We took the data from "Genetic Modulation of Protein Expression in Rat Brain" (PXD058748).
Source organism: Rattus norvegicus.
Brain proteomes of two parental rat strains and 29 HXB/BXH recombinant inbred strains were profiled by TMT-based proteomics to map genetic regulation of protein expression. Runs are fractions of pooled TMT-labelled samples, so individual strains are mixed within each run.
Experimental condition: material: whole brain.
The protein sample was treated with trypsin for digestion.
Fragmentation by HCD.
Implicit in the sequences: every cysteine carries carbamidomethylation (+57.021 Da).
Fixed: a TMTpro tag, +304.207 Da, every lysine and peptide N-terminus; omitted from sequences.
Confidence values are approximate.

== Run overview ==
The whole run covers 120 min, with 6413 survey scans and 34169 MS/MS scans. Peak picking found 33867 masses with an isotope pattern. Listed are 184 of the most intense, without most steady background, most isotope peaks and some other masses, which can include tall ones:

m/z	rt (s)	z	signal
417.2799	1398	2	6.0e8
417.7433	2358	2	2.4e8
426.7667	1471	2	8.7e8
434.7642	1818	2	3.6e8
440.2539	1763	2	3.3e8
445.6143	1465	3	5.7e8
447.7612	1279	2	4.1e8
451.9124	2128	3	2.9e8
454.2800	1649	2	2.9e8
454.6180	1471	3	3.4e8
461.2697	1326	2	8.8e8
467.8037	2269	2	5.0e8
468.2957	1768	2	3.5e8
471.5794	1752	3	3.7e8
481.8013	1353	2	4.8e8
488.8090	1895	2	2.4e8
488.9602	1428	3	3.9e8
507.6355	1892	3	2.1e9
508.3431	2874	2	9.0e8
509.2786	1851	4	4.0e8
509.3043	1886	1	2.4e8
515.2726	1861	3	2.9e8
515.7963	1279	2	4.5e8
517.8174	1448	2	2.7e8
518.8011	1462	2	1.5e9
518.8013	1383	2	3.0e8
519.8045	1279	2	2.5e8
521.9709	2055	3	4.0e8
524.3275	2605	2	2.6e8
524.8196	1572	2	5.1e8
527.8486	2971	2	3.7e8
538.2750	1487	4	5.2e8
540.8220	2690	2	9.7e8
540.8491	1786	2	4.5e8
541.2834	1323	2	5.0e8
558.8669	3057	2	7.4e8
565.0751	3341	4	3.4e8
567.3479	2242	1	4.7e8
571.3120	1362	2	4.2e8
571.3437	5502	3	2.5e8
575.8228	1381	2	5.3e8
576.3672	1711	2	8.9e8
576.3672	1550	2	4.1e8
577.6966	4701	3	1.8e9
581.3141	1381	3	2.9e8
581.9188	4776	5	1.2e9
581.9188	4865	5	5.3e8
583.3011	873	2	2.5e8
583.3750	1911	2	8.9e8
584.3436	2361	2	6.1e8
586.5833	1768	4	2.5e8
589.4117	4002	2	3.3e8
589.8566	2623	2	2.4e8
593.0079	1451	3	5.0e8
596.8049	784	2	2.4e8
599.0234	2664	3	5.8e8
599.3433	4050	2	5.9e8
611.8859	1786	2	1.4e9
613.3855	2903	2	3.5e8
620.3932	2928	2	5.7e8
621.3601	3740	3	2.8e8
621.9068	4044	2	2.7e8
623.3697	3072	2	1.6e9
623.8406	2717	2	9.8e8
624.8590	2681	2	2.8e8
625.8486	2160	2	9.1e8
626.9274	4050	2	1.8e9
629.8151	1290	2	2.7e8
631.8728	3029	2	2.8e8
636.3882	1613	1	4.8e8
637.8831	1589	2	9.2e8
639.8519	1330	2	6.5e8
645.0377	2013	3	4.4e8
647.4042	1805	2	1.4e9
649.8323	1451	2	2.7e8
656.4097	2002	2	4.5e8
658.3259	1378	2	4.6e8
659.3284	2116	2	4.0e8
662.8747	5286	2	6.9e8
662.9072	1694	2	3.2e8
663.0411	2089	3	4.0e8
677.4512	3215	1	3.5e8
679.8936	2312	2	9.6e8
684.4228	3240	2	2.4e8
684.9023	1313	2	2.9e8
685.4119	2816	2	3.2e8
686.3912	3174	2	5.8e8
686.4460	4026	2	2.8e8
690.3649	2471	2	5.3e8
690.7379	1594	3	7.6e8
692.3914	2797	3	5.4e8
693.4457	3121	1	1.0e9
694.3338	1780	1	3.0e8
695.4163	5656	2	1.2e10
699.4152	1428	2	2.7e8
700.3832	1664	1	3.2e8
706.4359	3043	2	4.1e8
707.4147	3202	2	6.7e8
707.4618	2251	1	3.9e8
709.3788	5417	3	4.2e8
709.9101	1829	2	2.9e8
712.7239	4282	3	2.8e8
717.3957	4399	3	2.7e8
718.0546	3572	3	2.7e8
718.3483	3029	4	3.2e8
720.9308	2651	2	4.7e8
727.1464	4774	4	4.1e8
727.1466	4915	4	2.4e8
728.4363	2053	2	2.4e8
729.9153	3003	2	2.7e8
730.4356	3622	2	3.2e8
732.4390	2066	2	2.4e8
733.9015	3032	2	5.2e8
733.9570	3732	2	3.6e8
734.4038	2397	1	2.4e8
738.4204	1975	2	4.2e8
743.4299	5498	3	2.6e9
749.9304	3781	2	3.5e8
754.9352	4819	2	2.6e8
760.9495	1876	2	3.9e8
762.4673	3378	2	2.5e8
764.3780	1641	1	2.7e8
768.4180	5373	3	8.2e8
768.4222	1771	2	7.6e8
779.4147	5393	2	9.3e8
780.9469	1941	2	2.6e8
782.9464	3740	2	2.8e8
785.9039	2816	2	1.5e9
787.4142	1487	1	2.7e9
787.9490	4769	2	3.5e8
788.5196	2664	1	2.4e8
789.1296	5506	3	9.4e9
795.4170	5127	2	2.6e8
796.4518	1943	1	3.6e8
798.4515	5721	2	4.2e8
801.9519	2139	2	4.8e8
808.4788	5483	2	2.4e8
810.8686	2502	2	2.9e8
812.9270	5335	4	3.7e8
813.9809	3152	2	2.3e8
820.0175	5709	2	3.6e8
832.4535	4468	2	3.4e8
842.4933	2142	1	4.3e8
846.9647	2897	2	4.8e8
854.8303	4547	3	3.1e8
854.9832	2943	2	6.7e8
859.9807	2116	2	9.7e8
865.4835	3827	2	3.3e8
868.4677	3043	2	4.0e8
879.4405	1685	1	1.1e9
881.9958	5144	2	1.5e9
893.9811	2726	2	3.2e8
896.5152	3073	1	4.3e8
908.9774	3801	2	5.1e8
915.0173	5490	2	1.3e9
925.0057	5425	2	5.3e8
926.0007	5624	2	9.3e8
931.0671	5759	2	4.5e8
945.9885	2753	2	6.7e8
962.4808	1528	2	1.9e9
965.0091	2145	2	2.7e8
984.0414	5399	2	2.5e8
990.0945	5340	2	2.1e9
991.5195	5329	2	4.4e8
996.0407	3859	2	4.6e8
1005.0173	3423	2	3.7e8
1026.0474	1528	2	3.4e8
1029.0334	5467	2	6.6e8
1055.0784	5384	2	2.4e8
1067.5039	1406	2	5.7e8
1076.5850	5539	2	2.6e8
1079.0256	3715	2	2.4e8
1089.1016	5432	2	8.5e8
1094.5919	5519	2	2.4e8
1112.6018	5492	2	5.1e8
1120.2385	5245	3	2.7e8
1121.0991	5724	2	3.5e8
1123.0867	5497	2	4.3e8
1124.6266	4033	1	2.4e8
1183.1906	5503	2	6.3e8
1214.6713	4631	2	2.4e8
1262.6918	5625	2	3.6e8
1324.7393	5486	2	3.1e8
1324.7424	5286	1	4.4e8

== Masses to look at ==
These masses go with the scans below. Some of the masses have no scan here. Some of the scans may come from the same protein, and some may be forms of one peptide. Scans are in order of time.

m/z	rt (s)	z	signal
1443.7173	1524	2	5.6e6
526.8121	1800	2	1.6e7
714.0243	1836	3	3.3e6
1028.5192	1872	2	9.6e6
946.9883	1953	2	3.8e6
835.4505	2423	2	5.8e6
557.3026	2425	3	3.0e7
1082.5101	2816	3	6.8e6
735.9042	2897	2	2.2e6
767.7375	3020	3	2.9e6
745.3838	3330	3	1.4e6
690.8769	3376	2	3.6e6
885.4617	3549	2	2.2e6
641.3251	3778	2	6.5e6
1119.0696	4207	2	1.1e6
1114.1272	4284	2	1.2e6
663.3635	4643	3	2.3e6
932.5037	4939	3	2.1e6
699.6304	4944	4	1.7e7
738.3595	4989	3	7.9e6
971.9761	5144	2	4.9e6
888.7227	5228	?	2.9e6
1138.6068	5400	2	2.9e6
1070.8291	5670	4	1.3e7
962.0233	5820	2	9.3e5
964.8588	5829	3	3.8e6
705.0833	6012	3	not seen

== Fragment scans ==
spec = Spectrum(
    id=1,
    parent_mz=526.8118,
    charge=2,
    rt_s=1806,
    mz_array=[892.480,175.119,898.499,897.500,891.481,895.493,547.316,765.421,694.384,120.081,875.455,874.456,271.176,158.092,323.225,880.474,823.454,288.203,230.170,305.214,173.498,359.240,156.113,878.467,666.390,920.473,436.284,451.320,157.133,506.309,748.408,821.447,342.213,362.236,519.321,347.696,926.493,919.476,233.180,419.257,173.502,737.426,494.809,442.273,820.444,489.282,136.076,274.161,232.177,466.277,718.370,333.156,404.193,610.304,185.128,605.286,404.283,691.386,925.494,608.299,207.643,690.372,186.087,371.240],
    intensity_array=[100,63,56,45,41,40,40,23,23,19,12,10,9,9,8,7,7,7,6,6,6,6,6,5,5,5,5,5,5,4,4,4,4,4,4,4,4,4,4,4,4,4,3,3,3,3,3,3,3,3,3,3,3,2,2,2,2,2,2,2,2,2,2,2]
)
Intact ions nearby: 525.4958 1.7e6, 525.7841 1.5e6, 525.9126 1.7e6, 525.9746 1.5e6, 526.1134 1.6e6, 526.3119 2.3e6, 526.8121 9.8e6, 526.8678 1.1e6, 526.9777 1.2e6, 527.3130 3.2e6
Leading candidate: GGQFAIR (confidence 0.99)
Protein: Mitochondrial import receptor subunit TOM7 homolog (Tomm7, D3ZMR1)
Assigned peaks:
mz,ion
120.081,immonium F
158.092,y1-NH3
175.119,y1
271.176,y2-NH3
288.203,y2
305.214,tag ion
333.156,internal GQF
342.213,y3-NH3
359.240,y3
362.236,b1
404.193,internal GQFA
419.257,b2
489.282,y4-NH3
506.309,y4
519.321,a3
547.316,b3
666.390,a4
691.386,y6
694.384,b4
737.426,a5
765.421,b5

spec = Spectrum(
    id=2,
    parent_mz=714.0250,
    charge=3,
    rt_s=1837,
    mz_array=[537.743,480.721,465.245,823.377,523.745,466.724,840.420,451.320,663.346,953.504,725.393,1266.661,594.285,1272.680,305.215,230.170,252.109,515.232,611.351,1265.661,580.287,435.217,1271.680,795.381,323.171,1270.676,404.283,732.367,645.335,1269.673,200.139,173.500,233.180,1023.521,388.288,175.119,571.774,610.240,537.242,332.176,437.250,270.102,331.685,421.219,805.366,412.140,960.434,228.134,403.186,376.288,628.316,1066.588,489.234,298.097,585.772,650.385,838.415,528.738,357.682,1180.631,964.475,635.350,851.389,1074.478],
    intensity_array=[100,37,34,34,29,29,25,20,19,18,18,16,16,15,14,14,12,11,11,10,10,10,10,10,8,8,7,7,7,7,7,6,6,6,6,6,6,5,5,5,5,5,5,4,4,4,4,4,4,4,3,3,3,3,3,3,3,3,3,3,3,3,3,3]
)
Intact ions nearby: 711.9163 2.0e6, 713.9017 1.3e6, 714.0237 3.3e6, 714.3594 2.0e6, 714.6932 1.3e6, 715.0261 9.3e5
Leading candidate: CPTCHNIIDNCK (confidence 0.99)
Protein: 5'-nucleotidase (Nt5c3a, A6K120)
Assigned peaks:
mz,ion
200.139,internal NI-CO
228.134,internal NI
252.109,internal HN
270.102,internal CH-CO
298.097,internal CH
305.215,tag ion
412.140,internal CHN
437.250,a1
451.320,y1
465.245,b1
480.721,b5 2+
528.738,b6-H2O 2+
537.743,b6 2+
585.772,b7-NH3 2+
594.285,b7 2+
610.240,internal PTCHN
611.351,y2
635.350,a3
645.335,b3-H2O
663.346,b3
725.393,y3
795.381,a4
805.366,b4-H2O
823.377,b4
838.415,y11 2+
840.420,y4
953.504,y5
960.434,b5
1066.588,y6
1074.478,b6
1180.631,y7

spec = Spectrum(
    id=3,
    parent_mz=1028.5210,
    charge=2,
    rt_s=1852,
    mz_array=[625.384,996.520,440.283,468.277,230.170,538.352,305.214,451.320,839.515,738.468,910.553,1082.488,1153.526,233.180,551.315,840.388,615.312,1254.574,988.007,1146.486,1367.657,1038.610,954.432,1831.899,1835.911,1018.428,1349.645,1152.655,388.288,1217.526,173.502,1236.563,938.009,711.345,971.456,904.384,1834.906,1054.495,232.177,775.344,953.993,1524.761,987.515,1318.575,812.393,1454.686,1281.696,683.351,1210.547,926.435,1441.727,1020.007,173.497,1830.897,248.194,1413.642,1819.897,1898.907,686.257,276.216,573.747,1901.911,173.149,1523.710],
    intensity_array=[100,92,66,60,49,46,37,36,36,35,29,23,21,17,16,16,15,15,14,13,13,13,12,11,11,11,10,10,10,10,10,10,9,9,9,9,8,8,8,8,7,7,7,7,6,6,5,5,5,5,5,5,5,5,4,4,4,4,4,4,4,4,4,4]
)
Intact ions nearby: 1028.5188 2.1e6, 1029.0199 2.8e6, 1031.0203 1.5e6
Leading candidate: YM(ox)CENQATISSK (confidence 0.99)
Protein: Albumin (Alb, P02770)
Assigned peaks:
mz,ion
305.214,tag ion
440.283,a1
451.320,y1
468.277,b1
538.352,y2
551.315,b2-CH4SO
615.312,b2
625.384,y3
711.345,b3-CH4SO
738.468,y4
775.344,b3
839.515,y5
840.388,b4-CH4SO
904.384,b4
910.553,y6
954.432,b5-CH4SO
996.520,parent-CH4SO 2+
1018.428,b5
1020.007,parent-NH3 2+
1038.610,y7
1082.488,b6-CH4SO
1146.486,b6
1152.655,y8
1153.526,b7-CH4SO
1217.526,b7
1254.574,b8-CH4SO
1281.696,y9
1318.575,b8
1367.657,b9-CH4SO
1413.642,b9-H2O
1441.727,y10
1454.686,b10-CH4SO
1524.761,y11-CH4SO

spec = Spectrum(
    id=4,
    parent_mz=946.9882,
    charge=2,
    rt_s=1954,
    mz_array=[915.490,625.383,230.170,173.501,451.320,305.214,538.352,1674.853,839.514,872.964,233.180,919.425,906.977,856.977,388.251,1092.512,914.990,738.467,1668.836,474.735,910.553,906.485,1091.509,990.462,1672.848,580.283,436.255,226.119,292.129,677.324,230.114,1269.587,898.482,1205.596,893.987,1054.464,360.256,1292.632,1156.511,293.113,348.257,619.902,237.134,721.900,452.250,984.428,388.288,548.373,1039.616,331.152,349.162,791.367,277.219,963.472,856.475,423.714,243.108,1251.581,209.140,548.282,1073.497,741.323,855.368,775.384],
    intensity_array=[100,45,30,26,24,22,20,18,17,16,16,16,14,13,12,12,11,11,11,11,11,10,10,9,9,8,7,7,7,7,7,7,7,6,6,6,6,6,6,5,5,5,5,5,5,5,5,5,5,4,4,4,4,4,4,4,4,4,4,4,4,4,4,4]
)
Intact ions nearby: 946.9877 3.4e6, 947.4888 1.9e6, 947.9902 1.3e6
Relative to scan 3, this peptide measures about 163.07 Da lighter. The peaks in common include scan 3's y1, y2, y3, y4, y5 and y6. Shifted by that mass: scan 3's b2 to 452.250 (b1 here), b4 to 741.323 (b3 here), b5 to 855.368 (b4 here), b7 to 1054.464 (b6 here).
Leading candidate: M(ox)CENQATISSK (confidence 0.99)
Protein: Albumin (Alb, P02770)
Assigned peaks:
mz,ion
305.214,tag ion
451.320,y1
452.250,b1
538.352,y2
548.282,b2-CH4SO
625.383,y3
677.324,b3-CH4SO
738.467,y4
741.323,b3
791.367,b4-CH4SO
839.514,y5
855.368,b4
910.553,y6
914.990,parent-CH4SO 2+
919.425,b5-CH4SO
990.462,b6-CH4SO
1054.464,b6
1091.509,b7-CH4SO
1092.512,b7-CH4SO M+1

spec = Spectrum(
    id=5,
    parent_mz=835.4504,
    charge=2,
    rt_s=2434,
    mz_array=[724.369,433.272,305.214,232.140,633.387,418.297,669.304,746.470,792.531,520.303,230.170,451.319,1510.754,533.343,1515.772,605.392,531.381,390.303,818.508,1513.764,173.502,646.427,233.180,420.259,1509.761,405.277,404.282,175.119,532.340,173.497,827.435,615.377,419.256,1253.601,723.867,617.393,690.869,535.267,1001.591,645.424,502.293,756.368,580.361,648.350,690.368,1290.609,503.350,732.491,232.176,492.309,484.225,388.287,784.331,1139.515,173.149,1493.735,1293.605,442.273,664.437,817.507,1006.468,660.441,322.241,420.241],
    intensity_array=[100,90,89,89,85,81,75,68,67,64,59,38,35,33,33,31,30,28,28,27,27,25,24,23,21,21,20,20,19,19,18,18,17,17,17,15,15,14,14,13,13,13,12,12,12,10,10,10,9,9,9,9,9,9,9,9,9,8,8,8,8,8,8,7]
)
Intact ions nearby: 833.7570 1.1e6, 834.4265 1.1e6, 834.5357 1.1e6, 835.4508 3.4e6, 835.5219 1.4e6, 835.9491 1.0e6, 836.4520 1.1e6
Leading candidate: LIQNLDANHDGR (confidence 0.98)
Protein: Protein S100-A16 (S100a16, A6J6N9)
Assigned peaks:
mz,ion
175.119,y1
232.140,y2
305.214,tag ion
390.303,a1
418.297,b1
484.225,y4
531.381,b2
669.304,y6
784.331,y7
1001.591,b6
1139.515,y10

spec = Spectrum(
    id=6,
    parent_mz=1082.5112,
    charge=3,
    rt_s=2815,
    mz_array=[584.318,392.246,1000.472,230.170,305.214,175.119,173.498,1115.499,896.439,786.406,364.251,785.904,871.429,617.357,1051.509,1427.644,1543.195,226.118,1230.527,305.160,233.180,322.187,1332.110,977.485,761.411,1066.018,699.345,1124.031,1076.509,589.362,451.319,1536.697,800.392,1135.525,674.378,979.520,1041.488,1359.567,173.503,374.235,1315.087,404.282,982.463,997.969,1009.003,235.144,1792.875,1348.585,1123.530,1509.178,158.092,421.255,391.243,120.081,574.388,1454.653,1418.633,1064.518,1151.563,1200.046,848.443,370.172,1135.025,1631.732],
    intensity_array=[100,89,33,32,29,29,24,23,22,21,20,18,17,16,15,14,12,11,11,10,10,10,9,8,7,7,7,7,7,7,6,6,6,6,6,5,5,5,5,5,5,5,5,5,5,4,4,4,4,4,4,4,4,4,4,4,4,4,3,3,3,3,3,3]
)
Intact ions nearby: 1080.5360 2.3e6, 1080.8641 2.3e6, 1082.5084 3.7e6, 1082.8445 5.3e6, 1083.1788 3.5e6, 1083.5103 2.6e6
Leading candidate: SPQGSSESTSSDKEDDEATDYVFR (confidence 0.99)
Protein: Small G protein signaling modulator 1 (Sgsm1, A0A8I6A6E1)
Assigned peaks:
mz,ion
120.081,immonium F
158.092,y1-NH3
175.119,y1
226.118,internal PQ
305.160,y2-NH3
305.214,tag ion
322.187,y2
364.251,a1
370.172,internal PQGS
392.246,b1
421.255,y3
584.318,y4
589.362,a3
617.357,b3
674.378,b4
699.345,y5
761.411,b5
800.392,y6
848.443,b6
871.429,y7
896.439,y12 2+
977.485,b7
982.463,y8-H2O
1000.472,y8
1064.518,b8
1066.018,b15 2+
1076.509,parent-H2O 3+
1115.499,y9
1123.530,b16 2+
1124.031,b16 2+ M+1
1135.025,y17 2+
1135.525,y17 2+ M+1
1230.527,y10
1315.087,y21 2+
1359.567,y11
1418.633,y23-H2O 2+
1427.644,y23 2+
1454.653,b12

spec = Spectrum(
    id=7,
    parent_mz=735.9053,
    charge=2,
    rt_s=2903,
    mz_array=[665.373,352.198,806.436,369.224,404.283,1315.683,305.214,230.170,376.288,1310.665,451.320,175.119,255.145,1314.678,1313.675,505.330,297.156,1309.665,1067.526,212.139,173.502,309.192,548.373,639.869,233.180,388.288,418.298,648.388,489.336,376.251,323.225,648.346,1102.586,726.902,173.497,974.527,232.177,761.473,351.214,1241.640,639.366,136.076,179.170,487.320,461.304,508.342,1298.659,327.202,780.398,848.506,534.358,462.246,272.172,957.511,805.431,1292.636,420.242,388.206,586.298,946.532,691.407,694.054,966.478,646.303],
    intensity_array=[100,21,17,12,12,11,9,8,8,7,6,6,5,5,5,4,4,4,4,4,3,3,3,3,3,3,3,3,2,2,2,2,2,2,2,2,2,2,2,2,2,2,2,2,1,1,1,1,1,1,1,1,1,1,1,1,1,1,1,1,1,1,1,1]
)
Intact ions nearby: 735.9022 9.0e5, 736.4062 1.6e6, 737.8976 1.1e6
Leading candidate: VTWDPAQPPR (confidence 0.99)
Protein: Cytochrome P450 2D4 (Cyp2d4, Q64680)
Assigned peaks:
mz,ion
175.119,y1
255.145,y2-NH3
272.172,y2
297.156,internal PAQ
305.214,tag ion
351.214,y3-H2O
352.198,y3-NH3
369.224,y3
376.288,a1
404.283,b1
487.320,b2-H2O
505.330,b2
648.346,y6-NH3
665.373,y6
691.407,b3
726.902,parent-H2O 2+
780.398,y7
806.436,b4
946.532,a6
966.478,y8
974.527,b6
1067.526,y9
1102.586,b7

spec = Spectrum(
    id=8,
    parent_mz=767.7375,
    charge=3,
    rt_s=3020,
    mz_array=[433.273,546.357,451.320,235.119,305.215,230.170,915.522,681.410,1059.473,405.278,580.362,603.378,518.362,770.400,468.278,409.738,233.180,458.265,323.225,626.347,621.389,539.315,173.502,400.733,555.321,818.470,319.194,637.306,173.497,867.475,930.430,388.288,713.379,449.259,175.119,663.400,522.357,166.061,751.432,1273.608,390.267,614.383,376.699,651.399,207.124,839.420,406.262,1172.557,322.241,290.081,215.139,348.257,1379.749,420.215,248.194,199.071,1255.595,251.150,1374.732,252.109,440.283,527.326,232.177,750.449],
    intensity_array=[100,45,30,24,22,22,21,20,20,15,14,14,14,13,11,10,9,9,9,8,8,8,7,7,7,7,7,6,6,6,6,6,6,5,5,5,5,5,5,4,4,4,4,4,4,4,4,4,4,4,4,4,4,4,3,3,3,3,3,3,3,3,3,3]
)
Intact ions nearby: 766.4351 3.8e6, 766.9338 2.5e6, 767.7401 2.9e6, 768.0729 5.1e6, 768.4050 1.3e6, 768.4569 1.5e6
Leading candidate: YASSGCEITLPHTEK (confidence 0.99)
Protein: E3 ubiquitin-protein ligase SIAH1 (Siah1, Q920M9)
Assigned peaks:
mz,ion
305.215,tag ion
400.733,y4-H2O 2+
409.738,y4 2+
440.283,a1
449.259,y5-H2O 2+
451.320,y1
458.265,y5 2+
468.278,b1
539.315,b2
580.362,y2
626.347,b3
663.400,y3-H2O
681.410,y3
713.379,b4
770.400,b5
818.470,y4
915.522,y5
930.430,b6
1059.473,b7
1172.557,b8
1255.595,b9-H2O
1273.608,b9

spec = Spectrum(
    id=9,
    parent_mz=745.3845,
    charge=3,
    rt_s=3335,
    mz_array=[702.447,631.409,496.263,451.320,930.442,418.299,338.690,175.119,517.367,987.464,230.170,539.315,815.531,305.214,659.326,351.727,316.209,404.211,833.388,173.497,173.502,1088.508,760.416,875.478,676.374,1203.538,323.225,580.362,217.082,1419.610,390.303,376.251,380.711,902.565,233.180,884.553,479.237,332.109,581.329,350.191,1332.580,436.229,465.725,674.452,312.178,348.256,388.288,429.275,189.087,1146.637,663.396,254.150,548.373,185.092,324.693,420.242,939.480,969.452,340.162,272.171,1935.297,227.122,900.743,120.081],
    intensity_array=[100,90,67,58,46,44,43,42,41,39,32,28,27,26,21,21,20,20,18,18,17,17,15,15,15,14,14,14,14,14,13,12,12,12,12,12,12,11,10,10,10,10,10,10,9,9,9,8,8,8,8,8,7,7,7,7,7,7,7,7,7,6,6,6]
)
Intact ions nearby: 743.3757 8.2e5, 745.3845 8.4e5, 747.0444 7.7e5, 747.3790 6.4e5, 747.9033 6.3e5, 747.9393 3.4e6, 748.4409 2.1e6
Leading candidate: LVNALSEDTGPSSYPSHR (confidence 0.99)
Protein: Chemerin-like receptor 1 (Cmklr1, O35786)
Assigned peaks:
mz,ion
175.119,y1
185.092,internal PS
189.087,internal SE-CO
217.082,internal SE
305.214,tag ion
312.178,y2
332.109,internal SED
390.303,a1
418.299,b1
465.725,y8 2+
479.237,y4-NH3
496.263,y4
517.367,b2
631.409,b3
659.326,y5
674.452,a4
702.447,b4
815.531,b5
833.388,y7
884.553,b6-H2O
902.565,b6
930.442,y8
969.452,y9-H2O
987.464,y9
1088.508,y10
1146.637,b8
1203.538,y11
1332.580,y12
1419.610,y13

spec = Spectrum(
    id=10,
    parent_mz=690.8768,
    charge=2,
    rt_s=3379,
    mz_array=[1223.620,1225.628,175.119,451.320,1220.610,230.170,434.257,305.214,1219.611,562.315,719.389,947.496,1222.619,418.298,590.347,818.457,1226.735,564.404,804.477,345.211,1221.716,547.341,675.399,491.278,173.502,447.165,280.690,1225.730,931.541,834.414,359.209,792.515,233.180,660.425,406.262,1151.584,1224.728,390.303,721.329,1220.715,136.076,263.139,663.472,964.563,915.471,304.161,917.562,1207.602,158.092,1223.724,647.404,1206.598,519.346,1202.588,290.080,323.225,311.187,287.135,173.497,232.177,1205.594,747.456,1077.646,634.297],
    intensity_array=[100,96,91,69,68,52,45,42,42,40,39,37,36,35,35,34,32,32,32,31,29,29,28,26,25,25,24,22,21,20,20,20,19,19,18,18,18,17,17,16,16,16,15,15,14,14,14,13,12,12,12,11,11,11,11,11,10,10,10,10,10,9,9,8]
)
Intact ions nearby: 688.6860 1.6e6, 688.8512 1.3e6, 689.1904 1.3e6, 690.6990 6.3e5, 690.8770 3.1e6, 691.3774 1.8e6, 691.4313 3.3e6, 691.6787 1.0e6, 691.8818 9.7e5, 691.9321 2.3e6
Leading candidate: EILSGLCER (confidence 0.99)
Protein: Regulator of G-protein signaling 12 (Rgs12, O08774)
Assigned peaks:
mz,ion
158.092,y1-NH3
175.119,y1
287.135,y2-NH3
304.161,y2
305.214,tag ion
406.262,a1
434.257,b1
447.165,y3-NH3
519.346,a2
547.341,b2
634.297,y5
660.425,b3
721.329,y6
747.456,b4
804.477,b5
834.414,y7
917.562,b6
947.496,y8

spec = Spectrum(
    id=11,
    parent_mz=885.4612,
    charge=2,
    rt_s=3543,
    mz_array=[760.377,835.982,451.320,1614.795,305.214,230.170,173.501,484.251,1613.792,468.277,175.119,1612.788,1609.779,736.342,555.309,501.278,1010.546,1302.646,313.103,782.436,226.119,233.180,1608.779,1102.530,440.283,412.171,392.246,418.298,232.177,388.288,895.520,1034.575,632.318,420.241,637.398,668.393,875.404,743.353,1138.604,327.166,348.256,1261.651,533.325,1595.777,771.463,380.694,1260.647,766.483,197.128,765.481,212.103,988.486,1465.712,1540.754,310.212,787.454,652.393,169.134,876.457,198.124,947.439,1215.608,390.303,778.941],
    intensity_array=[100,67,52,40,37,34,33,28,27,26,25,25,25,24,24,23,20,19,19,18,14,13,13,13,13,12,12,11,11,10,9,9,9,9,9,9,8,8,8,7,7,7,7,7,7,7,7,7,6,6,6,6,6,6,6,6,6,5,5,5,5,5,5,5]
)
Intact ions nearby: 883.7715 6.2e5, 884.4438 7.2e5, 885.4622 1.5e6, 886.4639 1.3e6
Leading candidate: YSINIDQMPQTR (confidence 0.99)
Protein: Adhesion G protein-coupled receptor B1 (Adgrb1, C0HL12)
Assigned peaks:
mz,ion
175.119,y1
305.214,tag ion
327.166,internal PQT
380.694,y6 2+
440.283,a1
468.277,b1
484.251,y4-NH3
501.278,y4
555.309,b2
632.318,y5
668.393,b3
743.353,y6-NH3
760.377,y6
782.436,b4
875.404,y7
876.457,parent-H2O 2+
895.520,b5
988.486,y8
1010.546,b6
1102.530,y9
1138.604,b7
1215.608,y10
1302.646,y11

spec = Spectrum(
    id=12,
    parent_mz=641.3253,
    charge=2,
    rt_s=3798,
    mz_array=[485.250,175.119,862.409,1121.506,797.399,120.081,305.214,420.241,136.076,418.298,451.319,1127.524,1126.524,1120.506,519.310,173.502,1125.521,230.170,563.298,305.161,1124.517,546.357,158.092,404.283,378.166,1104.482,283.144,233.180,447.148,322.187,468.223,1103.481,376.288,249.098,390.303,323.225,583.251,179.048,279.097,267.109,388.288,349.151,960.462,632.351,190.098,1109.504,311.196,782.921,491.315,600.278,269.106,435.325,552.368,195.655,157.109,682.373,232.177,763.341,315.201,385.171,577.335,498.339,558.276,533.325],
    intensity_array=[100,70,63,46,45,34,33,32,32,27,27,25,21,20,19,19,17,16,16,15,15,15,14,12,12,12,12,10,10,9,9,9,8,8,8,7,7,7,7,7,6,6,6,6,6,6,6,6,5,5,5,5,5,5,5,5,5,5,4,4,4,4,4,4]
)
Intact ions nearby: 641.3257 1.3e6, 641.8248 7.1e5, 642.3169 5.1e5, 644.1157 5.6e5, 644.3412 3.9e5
Leading candidate: DVYDYFR (confidence 0.99)
Protein: Protein farnesyltransferase/geranylgeranyltransferase type-1 subunit alpha (Fnta, Q04631)
Assigned peaks:
mz,ion
120.081,immonium F
136.076,immonium Y
157.109,y1-H2O
158.092,y1-NH3
175.119,y1
279.097,internal YD
305.161,y2-NH3
305.214,tag ion
322.187,y2
378.166,internal VYD
420.241,b1
468.223,y3-NH3
485.250,y3
491.315,a2
519.310,b2
583.251,y4-NH3
600.278,y4
682.373,b3
763.341,y5
797.399,b4
862.409,y6
960.462,b5

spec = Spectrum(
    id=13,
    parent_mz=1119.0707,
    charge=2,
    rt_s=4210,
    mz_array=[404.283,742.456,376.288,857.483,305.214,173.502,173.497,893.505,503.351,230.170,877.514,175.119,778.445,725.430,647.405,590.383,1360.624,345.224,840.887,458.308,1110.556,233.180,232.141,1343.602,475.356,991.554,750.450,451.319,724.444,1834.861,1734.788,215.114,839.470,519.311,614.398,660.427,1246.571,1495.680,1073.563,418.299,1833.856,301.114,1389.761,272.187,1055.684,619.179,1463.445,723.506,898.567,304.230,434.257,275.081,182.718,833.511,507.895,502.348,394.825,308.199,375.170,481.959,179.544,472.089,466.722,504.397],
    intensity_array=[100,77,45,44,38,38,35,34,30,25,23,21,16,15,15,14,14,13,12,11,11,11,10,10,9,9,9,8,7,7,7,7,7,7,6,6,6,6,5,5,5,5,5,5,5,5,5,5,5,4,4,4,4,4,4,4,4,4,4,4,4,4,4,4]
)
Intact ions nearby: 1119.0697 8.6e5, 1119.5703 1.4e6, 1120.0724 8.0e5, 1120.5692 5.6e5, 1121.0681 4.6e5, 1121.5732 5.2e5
Leading candidate: VVSGMVNCNDDQGVLLGR (confidence 0.99)
Protein: Protein-glutamine gamma-glutamyltransferase 2 (Tgm2, Q9WVJ6)
Assigned peaks:
mz,ion
175.119,y1
215.114,y2-NH3
232.141,y2
275.081,internal NC
301.114,internal DQG
305.214,tag ion
345.224,y3
375.170,internal VSGM
376.288,a1
404.283,b1
458.308,y4
475.356,a2
503.351,b2
590.383,b3
614.398,y6
647.405,b4
725.430,y7-NH3
742.456,y7
750.450,a5
778.445,b5
839.470,y8-H2O
857.483,y8
877.514,b6
991.554,b7
1110.556,parent-NH3 2+
1343.602,y12-NH3
1360.624,y12
1495.680,b11
1734.788,y16
1833.856,y17
1834.861,y17 M+1

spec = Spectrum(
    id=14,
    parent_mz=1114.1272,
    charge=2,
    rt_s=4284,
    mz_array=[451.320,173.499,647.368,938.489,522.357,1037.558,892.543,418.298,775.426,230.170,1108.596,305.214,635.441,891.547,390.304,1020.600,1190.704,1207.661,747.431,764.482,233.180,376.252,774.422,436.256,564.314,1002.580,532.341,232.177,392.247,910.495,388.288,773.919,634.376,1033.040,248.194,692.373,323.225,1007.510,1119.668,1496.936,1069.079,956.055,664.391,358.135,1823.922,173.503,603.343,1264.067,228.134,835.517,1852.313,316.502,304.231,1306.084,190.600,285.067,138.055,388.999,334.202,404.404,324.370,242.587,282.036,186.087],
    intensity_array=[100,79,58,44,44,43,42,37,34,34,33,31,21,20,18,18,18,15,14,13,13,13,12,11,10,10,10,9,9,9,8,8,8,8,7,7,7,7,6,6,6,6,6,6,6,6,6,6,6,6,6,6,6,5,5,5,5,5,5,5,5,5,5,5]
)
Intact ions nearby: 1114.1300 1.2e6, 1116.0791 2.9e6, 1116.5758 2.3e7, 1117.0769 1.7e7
Leading candidate: INDQYVAVQGAELAK (confidence 0.99)
Protein: Transmembrane protein 168 (Tmem168, Q5PQM0)
Assigned peaks:
mz,ion
186.087,internal QG
228.134,internal VQ
305.214,tag ion
358.135,internal NDQ
390.304,a1
418.298,b1
451.320,y1
522.357,y2
532.341,b2
635.441,y3
647.368,b3
747.431,a4
764.482,y4
775.426,b4
835.517,y5
892.543,y6
910.495,a5
938.489,b5
1002.580,y7-H2O
1020.600,y7
1037.558,b6
1108.596,b7
1119.668,y8
1190.704,y9
1207.661,b8

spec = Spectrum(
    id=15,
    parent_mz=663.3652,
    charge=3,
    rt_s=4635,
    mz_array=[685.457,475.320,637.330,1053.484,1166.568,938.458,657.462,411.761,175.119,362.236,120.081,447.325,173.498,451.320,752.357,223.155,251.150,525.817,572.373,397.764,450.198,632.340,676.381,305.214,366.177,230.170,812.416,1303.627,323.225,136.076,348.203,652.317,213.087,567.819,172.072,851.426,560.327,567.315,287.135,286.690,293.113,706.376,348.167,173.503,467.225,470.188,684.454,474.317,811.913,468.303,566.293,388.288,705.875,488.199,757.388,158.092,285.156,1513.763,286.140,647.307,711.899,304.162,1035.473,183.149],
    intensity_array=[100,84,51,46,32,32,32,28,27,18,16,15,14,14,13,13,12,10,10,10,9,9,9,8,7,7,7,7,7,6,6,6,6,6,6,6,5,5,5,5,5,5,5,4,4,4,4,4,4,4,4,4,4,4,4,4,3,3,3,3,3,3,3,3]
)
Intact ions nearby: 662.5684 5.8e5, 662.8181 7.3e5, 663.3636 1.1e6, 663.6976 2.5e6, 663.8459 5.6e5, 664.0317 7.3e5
Leading candidate: GLPLHLDSVDAVYER (confidence 0.99)
Protein: Matrix metallopeptidase 17 (Mmp17, D3ZXJ0)
Assigned peaks:
mz,ion
136.076,immonium Y
158.092,y1-NH3
175.119,y1
223.155,internal LH-CO
251.150,internal LH
286.140,internal VDA
287.135,y2-NH3
293.113,internal YE
304.162,y2
305.214,tag ion
348.203,internal PLH
362.236,b1
366.177,internal HLD
411.761,b5 2+
447.325,a2
450.198,y3-NH3
467.225,y3
468.303,b6 2+
475.320,b2
525.817,b7 2+
560.327,b8-H2O 2+
566.293,y4
572.373,b3
637.330,y5
652.317,y11 2+
657.462,a4
676.381,b10 2+
685.457,b4
711.899,b11 2+
752.357,y6
757.388,y13 2+
851.426,y7
938.458,y8
1035.473,y9-H2O
1053.484,y9
1166.568,y10
1303.627,y11
1513.763,y13

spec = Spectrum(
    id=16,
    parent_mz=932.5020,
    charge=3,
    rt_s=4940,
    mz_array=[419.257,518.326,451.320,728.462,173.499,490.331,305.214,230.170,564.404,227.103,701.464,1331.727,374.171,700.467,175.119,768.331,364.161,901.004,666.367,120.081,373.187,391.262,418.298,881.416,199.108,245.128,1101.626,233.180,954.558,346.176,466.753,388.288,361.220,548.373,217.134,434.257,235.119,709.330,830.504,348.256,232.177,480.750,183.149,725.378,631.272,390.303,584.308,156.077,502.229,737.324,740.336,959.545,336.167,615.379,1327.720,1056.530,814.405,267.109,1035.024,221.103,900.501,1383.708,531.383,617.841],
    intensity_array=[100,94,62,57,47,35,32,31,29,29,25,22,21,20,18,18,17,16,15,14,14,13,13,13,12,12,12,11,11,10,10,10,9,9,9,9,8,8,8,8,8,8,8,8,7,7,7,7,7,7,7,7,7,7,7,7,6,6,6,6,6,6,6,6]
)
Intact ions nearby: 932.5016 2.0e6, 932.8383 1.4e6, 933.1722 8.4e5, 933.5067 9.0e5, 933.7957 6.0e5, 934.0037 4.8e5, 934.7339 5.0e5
Leading candidate: NVPLPEFPEHPFQEEHLK (confidence 0.99)
Protein: Insulin-degrading enzyme (Ide, P35559)
Assigned peaks:
mz,ion
120.081,immonium F
199.108,internal PE-CO
217.134,internal FP-CO
227.103,internal PE
235.119,internal HP
245.128,internal FP
267.109,internal EH
305.214,tag ion
364.161,internal PEH
373.187,internal PFQ
374.171,internal PEF
391.262,a1
419.257,b1
451.320,y1
490.331,a2
502.229,internal PFQE
518.326,b2
564.404,y2
584.308,internal PLPEF
615.379,b3
617.841,y7 2+
631.272,internal PFQEE
666.367,y8 2+
700.467,a4
701.464,y3
728.462,b4
737.324,internal PEFPEH
768.331,internal PFQEEH
830.504,y4
954.558,b6
959.545,y5
1101.626,b7
1327.720,b9
1331.727,y8

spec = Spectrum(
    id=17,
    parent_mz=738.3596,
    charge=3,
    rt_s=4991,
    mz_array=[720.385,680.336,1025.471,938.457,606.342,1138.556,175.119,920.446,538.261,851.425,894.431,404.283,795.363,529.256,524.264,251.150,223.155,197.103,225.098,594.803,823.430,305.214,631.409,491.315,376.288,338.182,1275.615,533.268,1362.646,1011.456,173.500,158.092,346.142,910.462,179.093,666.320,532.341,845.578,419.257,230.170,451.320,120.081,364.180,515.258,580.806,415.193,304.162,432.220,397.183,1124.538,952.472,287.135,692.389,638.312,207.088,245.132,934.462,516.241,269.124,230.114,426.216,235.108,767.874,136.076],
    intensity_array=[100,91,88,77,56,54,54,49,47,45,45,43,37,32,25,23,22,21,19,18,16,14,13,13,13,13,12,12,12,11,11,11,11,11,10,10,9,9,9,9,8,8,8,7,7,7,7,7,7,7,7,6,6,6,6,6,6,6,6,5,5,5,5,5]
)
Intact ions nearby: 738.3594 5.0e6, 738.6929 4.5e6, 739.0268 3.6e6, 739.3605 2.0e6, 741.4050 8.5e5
Leading candidate: VSDNMSHLMVDFTQER (confidence 0.99)
Protein: Fibronectin type III and SPRY domain-containing protein 1 (Fsd1, A0A9K3Y875)
Assigned peaks:
mz,ion
120.081,immonium F
158.092,y1-NH3
175.119,y1
197.103,internal SH-CO
207.088,internal SH-H2O
223.155,internal HL-CO
225.098,internal SH
230.114,internal TQ
245.132,internal LM
251.150,internal HL
287.135,y2-NH3
304.162,y2
305.214,tag ion
338.182,internal SHL
346.142,internal MVD
376.288,a1
404.283,b1
415.193,y3-NH3
432.220,y3
491.315,b2
515.258,y4-H2O
516.241,y4-NH3
529.256,b7-H2O 2+
533.268,y4
538.261,b7 2+
594.803,b8 2+
606.342,b3
638.312,y10 2+
680.336,y5
692.389,a4
720.385,b4
795.363,y6
823.430,a5
851.425,b5
894.431,y7
910.462,a6
920.446,b6-H2O
938.457,b6
1025.471,y8
1138.556,y9
1275.615,y10
1362.646,y11

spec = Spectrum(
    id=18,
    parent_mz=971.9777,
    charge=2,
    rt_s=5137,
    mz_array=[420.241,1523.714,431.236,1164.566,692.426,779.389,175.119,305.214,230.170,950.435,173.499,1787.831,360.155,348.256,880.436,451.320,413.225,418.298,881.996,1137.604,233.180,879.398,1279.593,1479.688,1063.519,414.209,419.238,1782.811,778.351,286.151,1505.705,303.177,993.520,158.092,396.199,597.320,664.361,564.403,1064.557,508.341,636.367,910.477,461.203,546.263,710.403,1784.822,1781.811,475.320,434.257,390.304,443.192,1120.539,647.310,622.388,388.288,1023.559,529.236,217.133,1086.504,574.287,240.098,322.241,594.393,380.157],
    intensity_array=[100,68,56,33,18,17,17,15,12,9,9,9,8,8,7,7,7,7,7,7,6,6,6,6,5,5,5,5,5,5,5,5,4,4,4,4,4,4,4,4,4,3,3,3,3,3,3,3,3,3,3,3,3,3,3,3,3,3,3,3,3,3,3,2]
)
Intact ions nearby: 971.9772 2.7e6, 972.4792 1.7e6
Leading candidate: DPFDTLATMTDQQR (confidence 0.99)
Protein: Zinc finger RNA-binding protein (Zfr, A0A8L2RAI7)
Assigned peaks:
mz,ion
158.092,y1-NH3
175.119,y1
286.151,y2-NH3
303.177,y2
305.214,tag ion
360.155,internal PFD
413.225,y3-H2O
414.209,y3-NH3
420.241,b1
431.236,y3
461.203,internal PFDT
529.236,y4-NH3
546.263,y4
574.287,internal PFDTL
636.367,a3
647.310,y5
664.361,b3
778.351,y6
779.389,b4
879.398,y7
880.436,b5
950.435,y8
993.520,b6
1063.519,y9
1064.557,b7
1164.566,y10
1279.593,y11
1505.705,y13-H2O
1523.714,y13

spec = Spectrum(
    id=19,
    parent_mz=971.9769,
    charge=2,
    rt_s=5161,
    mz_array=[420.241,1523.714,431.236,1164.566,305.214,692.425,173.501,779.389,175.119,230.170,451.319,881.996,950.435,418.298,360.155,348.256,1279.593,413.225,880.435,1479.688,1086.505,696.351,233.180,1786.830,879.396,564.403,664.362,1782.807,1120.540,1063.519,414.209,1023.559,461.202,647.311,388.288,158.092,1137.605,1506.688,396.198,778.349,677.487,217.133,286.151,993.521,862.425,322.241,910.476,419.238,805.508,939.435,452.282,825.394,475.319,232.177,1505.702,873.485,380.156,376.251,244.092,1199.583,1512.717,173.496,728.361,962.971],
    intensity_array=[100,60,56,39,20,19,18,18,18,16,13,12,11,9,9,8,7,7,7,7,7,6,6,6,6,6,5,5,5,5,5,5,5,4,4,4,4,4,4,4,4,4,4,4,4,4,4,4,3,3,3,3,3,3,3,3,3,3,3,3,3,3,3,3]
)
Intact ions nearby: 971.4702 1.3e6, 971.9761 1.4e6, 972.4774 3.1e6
The same precursor as scan 18 and at about the same time. Recurring here: that scan's y5, y6, y7, y8, y9, y10, y11 and y13.
Leading candidate: DPFDTLATMTDQQR (confidence 0.99)
Protein: Zinc finger RNA-binding protein (Zfr, A0A8L2RAI7)
Assigned peaks:
mz,ion
158.092,y1-NH3
175.119,y1
244.092,internal DQ
286.151,y2-NH3
305.214,tag ion
360.155,internal PFD
413.225,y3-H2O
414.209,y3-NH3
420.241,b1
431.236,y3
461.202,internal PFDT
647.311,y5
664.362,b3
778.349,y6
779.389,b4
862.425,b5-H2O
879.396,y7
880.435,b5
950.435,y8
962.971,parent-H2O 2+
993.521,b6
1063.519,y9
1164.566,y10
1279.593,y11
1505.702,y13-H2O
1506.688,y13-NH3
1512.717,b11
1523.714,y13

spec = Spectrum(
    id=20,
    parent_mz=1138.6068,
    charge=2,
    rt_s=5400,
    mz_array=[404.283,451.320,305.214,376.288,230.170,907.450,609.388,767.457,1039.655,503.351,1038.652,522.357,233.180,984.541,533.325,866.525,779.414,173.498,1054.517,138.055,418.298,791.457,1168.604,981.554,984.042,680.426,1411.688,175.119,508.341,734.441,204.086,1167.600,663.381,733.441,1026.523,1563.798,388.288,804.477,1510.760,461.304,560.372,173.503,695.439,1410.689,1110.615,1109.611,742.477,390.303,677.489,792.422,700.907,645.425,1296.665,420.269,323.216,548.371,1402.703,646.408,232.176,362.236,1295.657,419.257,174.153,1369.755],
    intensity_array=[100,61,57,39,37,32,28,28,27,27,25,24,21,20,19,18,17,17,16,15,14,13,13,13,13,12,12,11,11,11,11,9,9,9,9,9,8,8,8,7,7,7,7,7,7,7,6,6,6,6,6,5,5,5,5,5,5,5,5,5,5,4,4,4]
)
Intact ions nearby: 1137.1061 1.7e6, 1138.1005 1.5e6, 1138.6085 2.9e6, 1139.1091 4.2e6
Leading candidate: VVCEDFLQDVSASAK (confidence 0.99)
Protein: Poly [ADP-ribose] polymerase 1 (Parp1, P27008)
Assigned peaks:
mz,ion
305.214,tag ion
376.288,a1
404.283,b1
451.320,y1
503.351,b2
522.357,y2
609.388,y3
663.381,b3
680.426,y4
767.457,y5
792.422,b4
866.525,y6
907.450,b5
981.554,y7
1026.523,a6
1054.517,b6
1109.611,y8
1110.615,y8 M+1
1167.600,b7
1168.604,b7 M+1
1295.657,b8
1296.665,b8 M+1
1369.755,y10
1410.689,b9
1411.688,b9 M+1

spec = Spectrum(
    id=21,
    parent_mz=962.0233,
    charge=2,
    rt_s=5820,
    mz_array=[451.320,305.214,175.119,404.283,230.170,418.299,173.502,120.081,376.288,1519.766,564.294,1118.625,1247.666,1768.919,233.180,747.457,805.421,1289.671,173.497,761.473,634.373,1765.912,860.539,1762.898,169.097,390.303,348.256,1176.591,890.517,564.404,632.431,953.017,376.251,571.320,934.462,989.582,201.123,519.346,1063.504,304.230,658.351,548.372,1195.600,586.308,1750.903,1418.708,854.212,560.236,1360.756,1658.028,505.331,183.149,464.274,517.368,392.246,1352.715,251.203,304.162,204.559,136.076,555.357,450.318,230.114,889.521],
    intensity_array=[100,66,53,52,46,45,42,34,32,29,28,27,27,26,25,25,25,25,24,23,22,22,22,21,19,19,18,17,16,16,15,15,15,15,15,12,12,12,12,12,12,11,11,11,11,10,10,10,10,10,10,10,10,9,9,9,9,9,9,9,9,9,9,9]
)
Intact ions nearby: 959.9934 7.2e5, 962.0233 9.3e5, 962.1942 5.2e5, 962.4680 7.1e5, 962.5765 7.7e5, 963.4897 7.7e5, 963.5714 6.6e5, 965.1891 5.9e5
Leading candidate: VTELLEEFSPAVER (confidence 0.99)
Protein: DNA polymerase iota (Poli, A0A8I6AJS8)
Assigned peaks:
mz,ion
120.081,immonium F
175.119,y1
304.162,y2
305.214,tag ion
376.288,a1
404.283,b1
505.331,b2
571.320,y5
634.373,b3
658.351,y6
747.457,b4
805.421,y7
860.539,b5
934.462,y8
953.017,parent-H2O 2+
989.582,b6
1063.504,y9
1118.625,b7
1176.591,y10
1289.671,y11
1352.715,b9
1418.708,y12
1519.766,y13
Probably co-isolated: LTLEELDEIIK (2+), giving y1 451.320, b2 519.346, y2 564.404, b3 632.431, b4 761.473, b5 890.517, b8 1247.666, b9 1360.756

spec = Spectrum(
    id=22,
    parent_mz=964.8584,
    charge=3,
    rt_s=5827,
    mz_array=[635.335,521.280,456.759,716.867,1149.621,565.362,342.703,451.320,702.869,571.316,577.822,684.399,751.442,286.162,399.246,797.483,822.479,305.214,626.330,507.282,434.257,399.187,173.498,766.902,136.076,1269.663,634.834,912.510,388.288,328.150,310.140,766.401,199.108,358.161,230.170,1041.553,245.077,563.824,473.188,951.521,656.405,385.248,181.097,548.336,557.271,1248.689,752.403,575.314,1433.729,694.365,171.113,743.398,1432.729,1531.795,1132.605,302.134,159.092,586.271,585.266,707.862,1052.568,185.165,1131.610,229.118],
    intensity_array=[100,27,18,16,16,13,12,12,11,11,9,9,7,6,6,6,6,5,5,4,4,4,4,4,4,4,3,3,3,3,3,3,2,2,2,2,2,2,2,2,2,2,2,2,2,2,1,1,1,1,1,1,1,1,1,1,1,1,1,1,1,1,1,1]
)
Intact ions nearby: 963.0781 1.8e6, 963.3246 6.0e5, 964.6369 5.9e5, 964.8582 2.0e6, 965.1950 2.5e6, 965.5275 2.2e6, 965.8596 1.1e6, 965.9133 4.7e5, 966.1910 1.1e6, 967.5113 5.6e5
Leading candidate: EHLIDELDYVLVPTEAWNK (confidence 0.99)
Protein: Ubiquitin carboxyl-terminal hydrolase 4 (Usp4, B2GUZ1)
Assigned peaks:
mz,ion
136.076,immonium Y
159.092,immonium W
171.113,internal PT-CO
181.097,internal PT-H2O
199.108,internal PT
229.118,internal ID
245.077,internal DE
286.162,b2 2+
302.134,internal TEA
305.214,tag ion
310.140,internal PTE-H2O
328.150,internal PTE
342.703,b3 2+
358.161,internal IDE
399.187,internal PTEA
399.246,b4 2+
434.257,b1
451.320,y1
456.759,b5 2+
473.188,internal DELD
521.280,b6 2+
548.336,y2-NH3
565.362,y2
571.316,b2
575.314,y7 2+
577.822,b7 2+
585.266,internal PTEAW
626.330,b8-H2O 2+
635.335,b8 2+
656.405,a3
684.399,b3
707.862,b9-H2O 2+
716.867,b9 2+
751.442,y3
766.401,b10 2+
766.902,b10 2+ M+1
797.483,b4
822.479,y4
912.510,b5
951.521,y5
1041.553,b6
1052.568,y6
1131.610,y7-H2O
1132.605,y7-NH3
1149.621,y7
1248.689,y8
1269.663,b8
1432.729,b9
1433.729,b9 M+1
1531.795,b10

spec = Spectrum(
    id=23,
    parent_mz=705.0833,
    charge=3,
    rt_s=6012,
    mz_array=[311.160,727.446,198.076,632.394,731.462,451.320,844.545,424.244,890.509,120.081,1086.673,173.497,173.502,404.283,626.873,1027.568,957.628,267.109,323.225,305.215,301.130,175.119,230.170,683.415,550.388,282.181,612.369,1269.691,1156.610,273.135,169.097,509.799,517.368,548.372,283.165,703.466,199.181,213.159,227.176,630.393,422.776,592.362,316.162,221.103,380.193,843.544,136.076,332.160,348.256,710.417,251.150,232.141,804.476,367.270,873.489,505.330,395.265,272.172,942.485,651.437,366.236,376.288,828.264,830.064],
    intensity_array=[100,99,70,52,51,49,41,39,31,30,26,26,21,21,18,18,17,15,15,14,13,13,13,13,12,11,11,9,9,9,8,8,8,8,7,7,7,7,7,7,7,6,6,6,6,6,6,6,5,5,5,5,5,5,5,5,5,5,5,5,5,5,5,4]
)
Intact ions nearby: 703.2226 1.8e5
Leading candidate: VLDVLLEHYPALITGR (confidence 0.99)
Protein: Testis expressed gene 10 (Predicted) (Tex10, A6KJF4)
Assigned peaks:
mz,ion
136.076,immonium Y
169.097,internal PA
175.119,y1
199.181,internal LL-CO
213.159,internal VL
227.176,internal LL
232.141,y2
267.109,internal EH
273.135,internal HY-CO
282.181,internal PAL
301.130,internal HY
305.215,tag ion
316.162,y3-NH3
332.160,internal YPA
376.288,a1
380.193,internal LEH
395.265,internal PALI
404.283,b1
517.368,b2
612.369,b8 2+
630.393,y6
632.394,b3
703.466,a4
710.417,y7-NH3
727.446,y7
731.462,b4
844.545,b5
873.489,y8-NH3
890.509,y8
957.628,b6
1027.568,y9
1086.673,b7
1156.610,y10
1269.691,y11

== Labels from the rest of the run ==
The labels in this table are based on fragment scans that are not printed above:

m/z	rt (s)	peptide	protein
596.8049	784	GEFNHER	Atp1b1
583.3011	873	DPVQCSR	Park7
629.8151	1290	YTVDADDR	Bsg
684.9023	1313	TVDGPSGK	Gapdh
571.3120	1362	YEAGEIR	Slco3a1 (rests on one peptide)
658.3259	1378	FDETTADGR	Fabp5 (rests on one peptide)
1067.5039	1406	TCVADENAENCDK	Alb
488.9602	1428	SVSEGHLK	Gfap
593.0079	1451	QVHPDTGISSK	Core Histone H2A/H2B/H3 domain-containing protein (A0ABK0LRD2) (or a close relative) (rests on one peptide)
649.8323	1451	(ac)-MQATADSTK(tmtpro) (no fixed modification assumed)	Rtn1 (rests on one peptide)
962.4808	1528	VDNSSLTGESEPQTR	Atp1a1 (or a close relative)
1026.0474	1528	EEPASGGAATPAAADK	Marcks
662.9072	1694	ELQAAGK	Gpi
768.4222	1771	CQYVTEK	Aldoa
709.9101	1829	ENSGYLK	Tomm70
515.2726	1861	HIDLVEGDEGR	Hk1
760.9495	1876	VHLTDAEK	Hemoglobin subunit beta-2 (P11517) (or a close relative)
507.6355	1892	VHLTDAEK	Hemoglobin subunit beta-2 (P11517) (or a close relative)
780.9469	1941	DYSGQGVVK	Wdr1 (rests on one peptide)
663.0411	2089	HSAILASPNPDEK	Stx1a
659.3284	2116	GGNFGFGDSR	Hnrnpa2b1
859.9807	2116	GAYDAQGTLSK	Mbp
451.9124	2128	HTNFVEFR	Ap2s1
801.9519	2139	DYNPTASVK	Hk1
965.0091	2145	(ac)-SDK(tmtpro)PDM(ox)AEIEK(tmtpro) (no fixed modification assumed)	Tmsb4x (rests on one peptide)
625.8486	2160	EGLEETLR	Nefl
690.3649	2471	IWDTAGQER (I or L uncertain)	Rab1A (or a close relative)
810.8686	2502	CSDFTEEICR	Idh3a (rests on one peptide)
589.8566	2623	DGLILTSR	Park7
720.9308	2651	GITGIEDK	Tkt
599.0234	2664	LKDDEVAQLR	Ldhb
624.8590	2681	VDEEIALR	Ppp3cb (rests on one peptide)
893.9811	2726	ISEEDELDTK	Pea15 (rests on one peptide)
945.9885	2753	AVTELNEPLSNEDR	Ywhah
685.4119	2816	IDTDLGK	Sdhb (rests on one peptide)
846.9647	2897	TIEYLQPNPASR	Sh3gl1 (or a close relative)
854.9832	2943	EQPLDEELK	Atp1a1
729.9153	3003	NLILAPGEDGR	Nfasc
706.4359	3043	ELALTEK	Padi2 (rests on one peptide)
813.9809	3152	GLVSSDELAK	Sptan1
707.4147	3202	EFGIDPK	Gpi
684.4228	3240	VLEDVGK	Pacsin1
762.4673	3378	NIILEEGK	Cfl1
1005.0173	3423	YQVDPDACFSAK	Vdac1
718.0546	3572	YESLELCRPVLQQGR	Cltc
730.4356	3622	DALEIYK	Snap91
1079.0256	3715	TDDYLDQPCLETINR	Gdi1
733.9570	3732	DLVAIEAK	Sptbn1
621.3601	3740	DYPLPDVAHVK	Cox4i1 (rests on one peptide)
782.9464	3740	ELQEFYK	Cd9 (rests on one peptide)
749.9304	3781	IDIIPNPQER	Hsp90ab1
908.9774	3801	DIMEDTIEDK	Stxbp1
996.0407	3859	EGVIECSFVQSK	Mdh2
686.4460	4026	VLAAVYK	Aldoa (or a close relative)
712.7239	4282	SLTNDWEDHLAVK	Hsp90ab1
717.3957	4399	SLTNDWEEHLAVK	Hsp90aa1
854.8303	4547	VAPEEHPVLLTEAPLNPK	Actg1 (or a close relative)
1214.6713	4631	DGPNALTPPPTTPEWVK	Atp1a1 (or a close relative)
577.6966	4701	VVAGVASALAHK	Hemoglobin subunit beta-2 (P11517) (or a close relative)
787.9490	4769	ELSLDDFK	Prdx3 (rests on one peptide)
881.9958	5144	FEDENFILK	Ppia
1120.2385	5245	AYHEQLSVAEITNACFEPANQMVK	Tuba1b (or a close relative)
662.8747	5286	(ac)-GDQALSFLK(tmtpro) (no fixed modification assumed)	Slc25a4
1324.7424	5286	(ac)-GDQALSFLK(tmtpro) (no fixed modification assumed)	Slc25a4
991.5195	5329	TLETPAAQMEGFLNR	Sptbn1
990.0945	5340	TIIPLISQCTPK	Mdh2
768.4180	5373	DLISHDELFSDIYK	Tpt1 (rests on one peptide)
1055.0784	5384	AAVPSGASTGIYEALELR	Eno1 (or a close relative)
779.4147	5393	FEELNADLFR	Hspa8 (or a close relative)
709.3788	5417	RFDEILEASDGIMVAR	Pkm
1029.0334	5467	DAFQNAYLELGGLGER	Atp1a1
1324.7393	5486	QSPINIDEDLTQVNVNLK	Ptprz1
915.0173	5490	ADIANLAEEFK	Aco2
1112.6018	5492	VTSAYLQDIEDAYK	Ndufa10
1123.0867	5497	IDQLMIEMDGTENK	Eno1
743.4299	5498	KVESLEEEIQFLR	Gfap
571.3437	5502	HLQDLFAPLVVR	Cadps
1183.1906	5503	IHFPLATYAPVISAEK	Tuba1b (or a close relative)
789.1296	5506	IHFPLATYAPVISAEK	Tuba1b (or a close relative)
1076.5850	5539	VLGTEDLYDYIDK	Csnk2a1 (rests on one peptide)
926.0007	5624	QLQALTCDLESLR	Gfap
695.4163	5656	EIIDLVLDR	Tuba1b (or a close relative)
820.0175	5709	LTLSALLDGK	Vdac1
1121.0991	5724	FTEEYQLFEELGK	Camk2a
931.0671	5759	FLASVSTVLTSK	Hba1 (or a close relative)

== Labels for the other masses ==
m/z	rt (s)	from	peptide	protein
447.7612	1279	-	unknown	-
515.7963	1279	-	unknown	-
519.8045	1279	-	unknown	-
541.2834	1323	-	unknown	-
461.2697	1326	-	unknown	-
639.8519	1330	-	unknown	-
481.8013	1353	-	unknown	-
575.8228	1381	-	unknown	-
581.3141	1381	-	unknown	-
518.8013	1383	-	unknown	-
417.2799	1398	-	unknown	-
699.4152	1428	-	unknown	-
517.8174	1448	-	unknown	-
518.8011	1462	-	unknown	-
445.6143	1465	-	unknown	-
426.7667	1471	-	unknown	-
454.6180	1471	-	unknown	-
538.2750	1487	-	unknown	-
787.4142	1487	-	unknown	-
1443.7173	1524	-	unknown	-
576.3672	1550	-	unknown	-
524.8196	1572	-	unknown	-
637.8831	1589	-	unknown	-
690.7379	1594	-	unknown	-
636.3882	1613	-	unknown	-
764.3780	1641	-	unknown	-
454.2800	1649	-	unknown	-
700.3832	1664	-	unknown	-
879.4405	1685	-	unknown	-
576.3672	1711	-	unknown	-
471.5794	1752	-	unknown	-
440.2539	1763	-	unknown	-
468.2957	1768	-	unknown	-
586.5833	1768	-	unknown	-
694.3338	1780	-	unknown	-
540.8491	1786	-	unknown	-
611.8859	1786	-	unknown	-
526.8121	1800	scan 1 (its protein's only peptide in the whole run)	GGQFAIR	Tomm7 (rests on one peptide)
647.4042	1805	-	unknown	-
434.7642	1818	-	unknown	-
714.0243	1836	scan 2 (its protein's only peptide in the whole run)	CPTCHNIIDNCK	Nt5c3a (rests on one peptide)
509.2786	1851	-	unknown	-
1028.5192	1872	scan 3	YM(ox)CENQATISSK	Alb
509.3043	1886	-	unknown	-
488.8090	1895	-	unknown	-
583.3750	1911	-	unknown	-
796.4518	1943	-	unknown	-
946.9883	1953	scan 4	M(ox)CENQATISSK	Alb
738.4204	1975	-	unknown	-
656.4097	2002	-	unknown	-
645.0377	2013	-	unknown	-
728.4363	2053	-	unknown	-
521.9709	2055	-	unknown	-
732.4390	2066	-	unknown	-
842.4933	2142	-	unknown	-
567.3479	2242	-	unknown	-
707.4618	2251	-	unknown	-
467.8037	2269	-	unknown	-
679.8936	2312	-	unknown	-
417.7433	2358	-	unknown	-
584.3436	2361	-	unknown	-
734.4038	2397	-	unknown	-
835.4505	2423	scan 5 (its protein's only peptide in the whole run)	LIQNLDANHDGR	S100a16 (rests on one peptide)
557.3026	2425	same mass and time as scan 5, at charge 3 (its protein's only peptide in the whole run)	LIQNLDANHDGR	S100a16 (rests on one peptide)
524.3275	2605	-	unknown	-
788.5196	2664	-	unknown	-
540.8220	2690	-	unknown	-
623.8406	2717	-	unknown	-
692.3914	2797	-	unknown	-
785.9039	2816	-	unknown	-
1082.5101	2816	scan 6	SPQGSSESTSSDKEDDEATDYVFR	Sgsm1
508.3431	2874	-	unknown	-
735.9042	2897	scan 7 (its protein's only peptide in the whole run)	VTWDPAQPPR	Cyp2d4 (rests on one peptide)
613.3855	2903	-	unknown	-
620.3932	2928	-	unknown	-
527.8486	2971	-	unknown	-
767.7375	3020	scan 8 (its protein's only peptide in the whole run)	YASSGCEITLPHTEK	Siah1 (rests on one peptide)
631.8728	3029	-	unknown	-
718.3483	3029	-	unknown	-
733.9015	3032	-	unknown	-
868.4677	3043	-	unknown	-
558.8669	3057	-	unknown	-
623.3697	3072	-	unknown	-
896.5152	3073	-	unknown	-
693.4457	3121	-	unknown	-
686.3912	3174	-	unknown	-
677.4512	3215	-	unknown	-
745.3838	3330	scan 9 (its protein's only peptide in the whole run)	LVNALSEDTGPSSYPSHR	Cmklr1 (rests on one peptide)
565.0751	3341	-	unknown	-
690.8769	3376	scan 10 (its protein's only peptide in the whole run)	EILSGLCER	Rgs12 (rests on one peptide)
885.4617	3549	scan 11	YSINIDQMPQTR	Adgrb1
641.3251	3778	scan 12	DVYDYFR	Fnta
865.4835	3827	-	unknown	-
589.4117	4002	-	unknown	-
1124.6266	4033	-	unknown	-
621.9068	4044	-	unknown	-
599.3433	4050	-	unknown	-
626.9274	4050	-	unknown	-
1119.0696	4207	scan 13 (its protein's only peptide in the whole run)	VVSGMVNCNDDQGVLLGR	Tgm2 (rests on one peptide)
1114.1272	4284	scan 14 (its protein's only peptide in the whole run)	INDQYVAVQGAELAK	Tmem168 (rests on one peptide)
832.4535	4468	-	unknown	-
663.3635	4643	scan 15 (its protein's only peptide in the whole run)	GLPLHLDSVDAVYER	Mmp17 (rests on one peptide)
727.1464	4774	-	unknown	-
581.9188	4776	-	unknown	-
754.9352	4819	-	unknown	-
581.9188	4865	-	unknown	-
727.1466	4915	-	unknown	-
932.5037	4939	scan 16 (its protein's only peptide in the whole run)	NVPLPEFPEHPFQEEHLK	Ide (rests on one peptide)
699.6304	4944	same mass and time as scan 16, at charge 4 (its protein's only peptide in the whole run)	NVPLPEFPEHPFQEEHLK	Ide (rests on one peptide)
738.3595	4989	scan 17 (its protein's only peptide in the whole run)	VSDNMSHLMVDFTQER	Fsd1 (rests on one peptide)
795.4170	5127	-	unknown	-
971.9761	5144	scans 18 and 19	DPFDTLATMTDQQR	Zfr
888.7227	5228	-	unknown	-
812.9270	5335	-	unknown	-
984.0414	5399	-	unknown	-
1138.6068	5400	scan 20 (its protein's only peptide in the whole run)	VVCEDFLQDVSASAK	Parp1 (rests on one peptide)
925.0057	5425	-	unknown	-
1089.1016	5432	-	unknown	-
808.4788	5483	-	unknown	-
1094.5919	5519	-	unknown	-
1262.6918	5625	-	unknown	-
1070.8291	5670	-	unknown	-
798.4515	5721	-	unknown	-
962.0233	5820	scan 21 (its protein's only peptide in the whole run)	VTELLEEFSPAVER	Poli (rests on one peptide)
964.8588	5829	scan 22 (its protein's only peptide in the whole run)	EHLIDELDYVLVPTEAWNK	Usp4 (rests on one peptide)
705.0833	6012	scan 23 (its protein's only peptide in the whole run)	VLDVLLEHYPALITGR	Tex10 (rests on one peptide)

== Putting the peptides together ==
- Scans 3 and 4: 2 peptides of Albumin (Alb, P02770). These scans cover residues 287-298 of its 608 residues.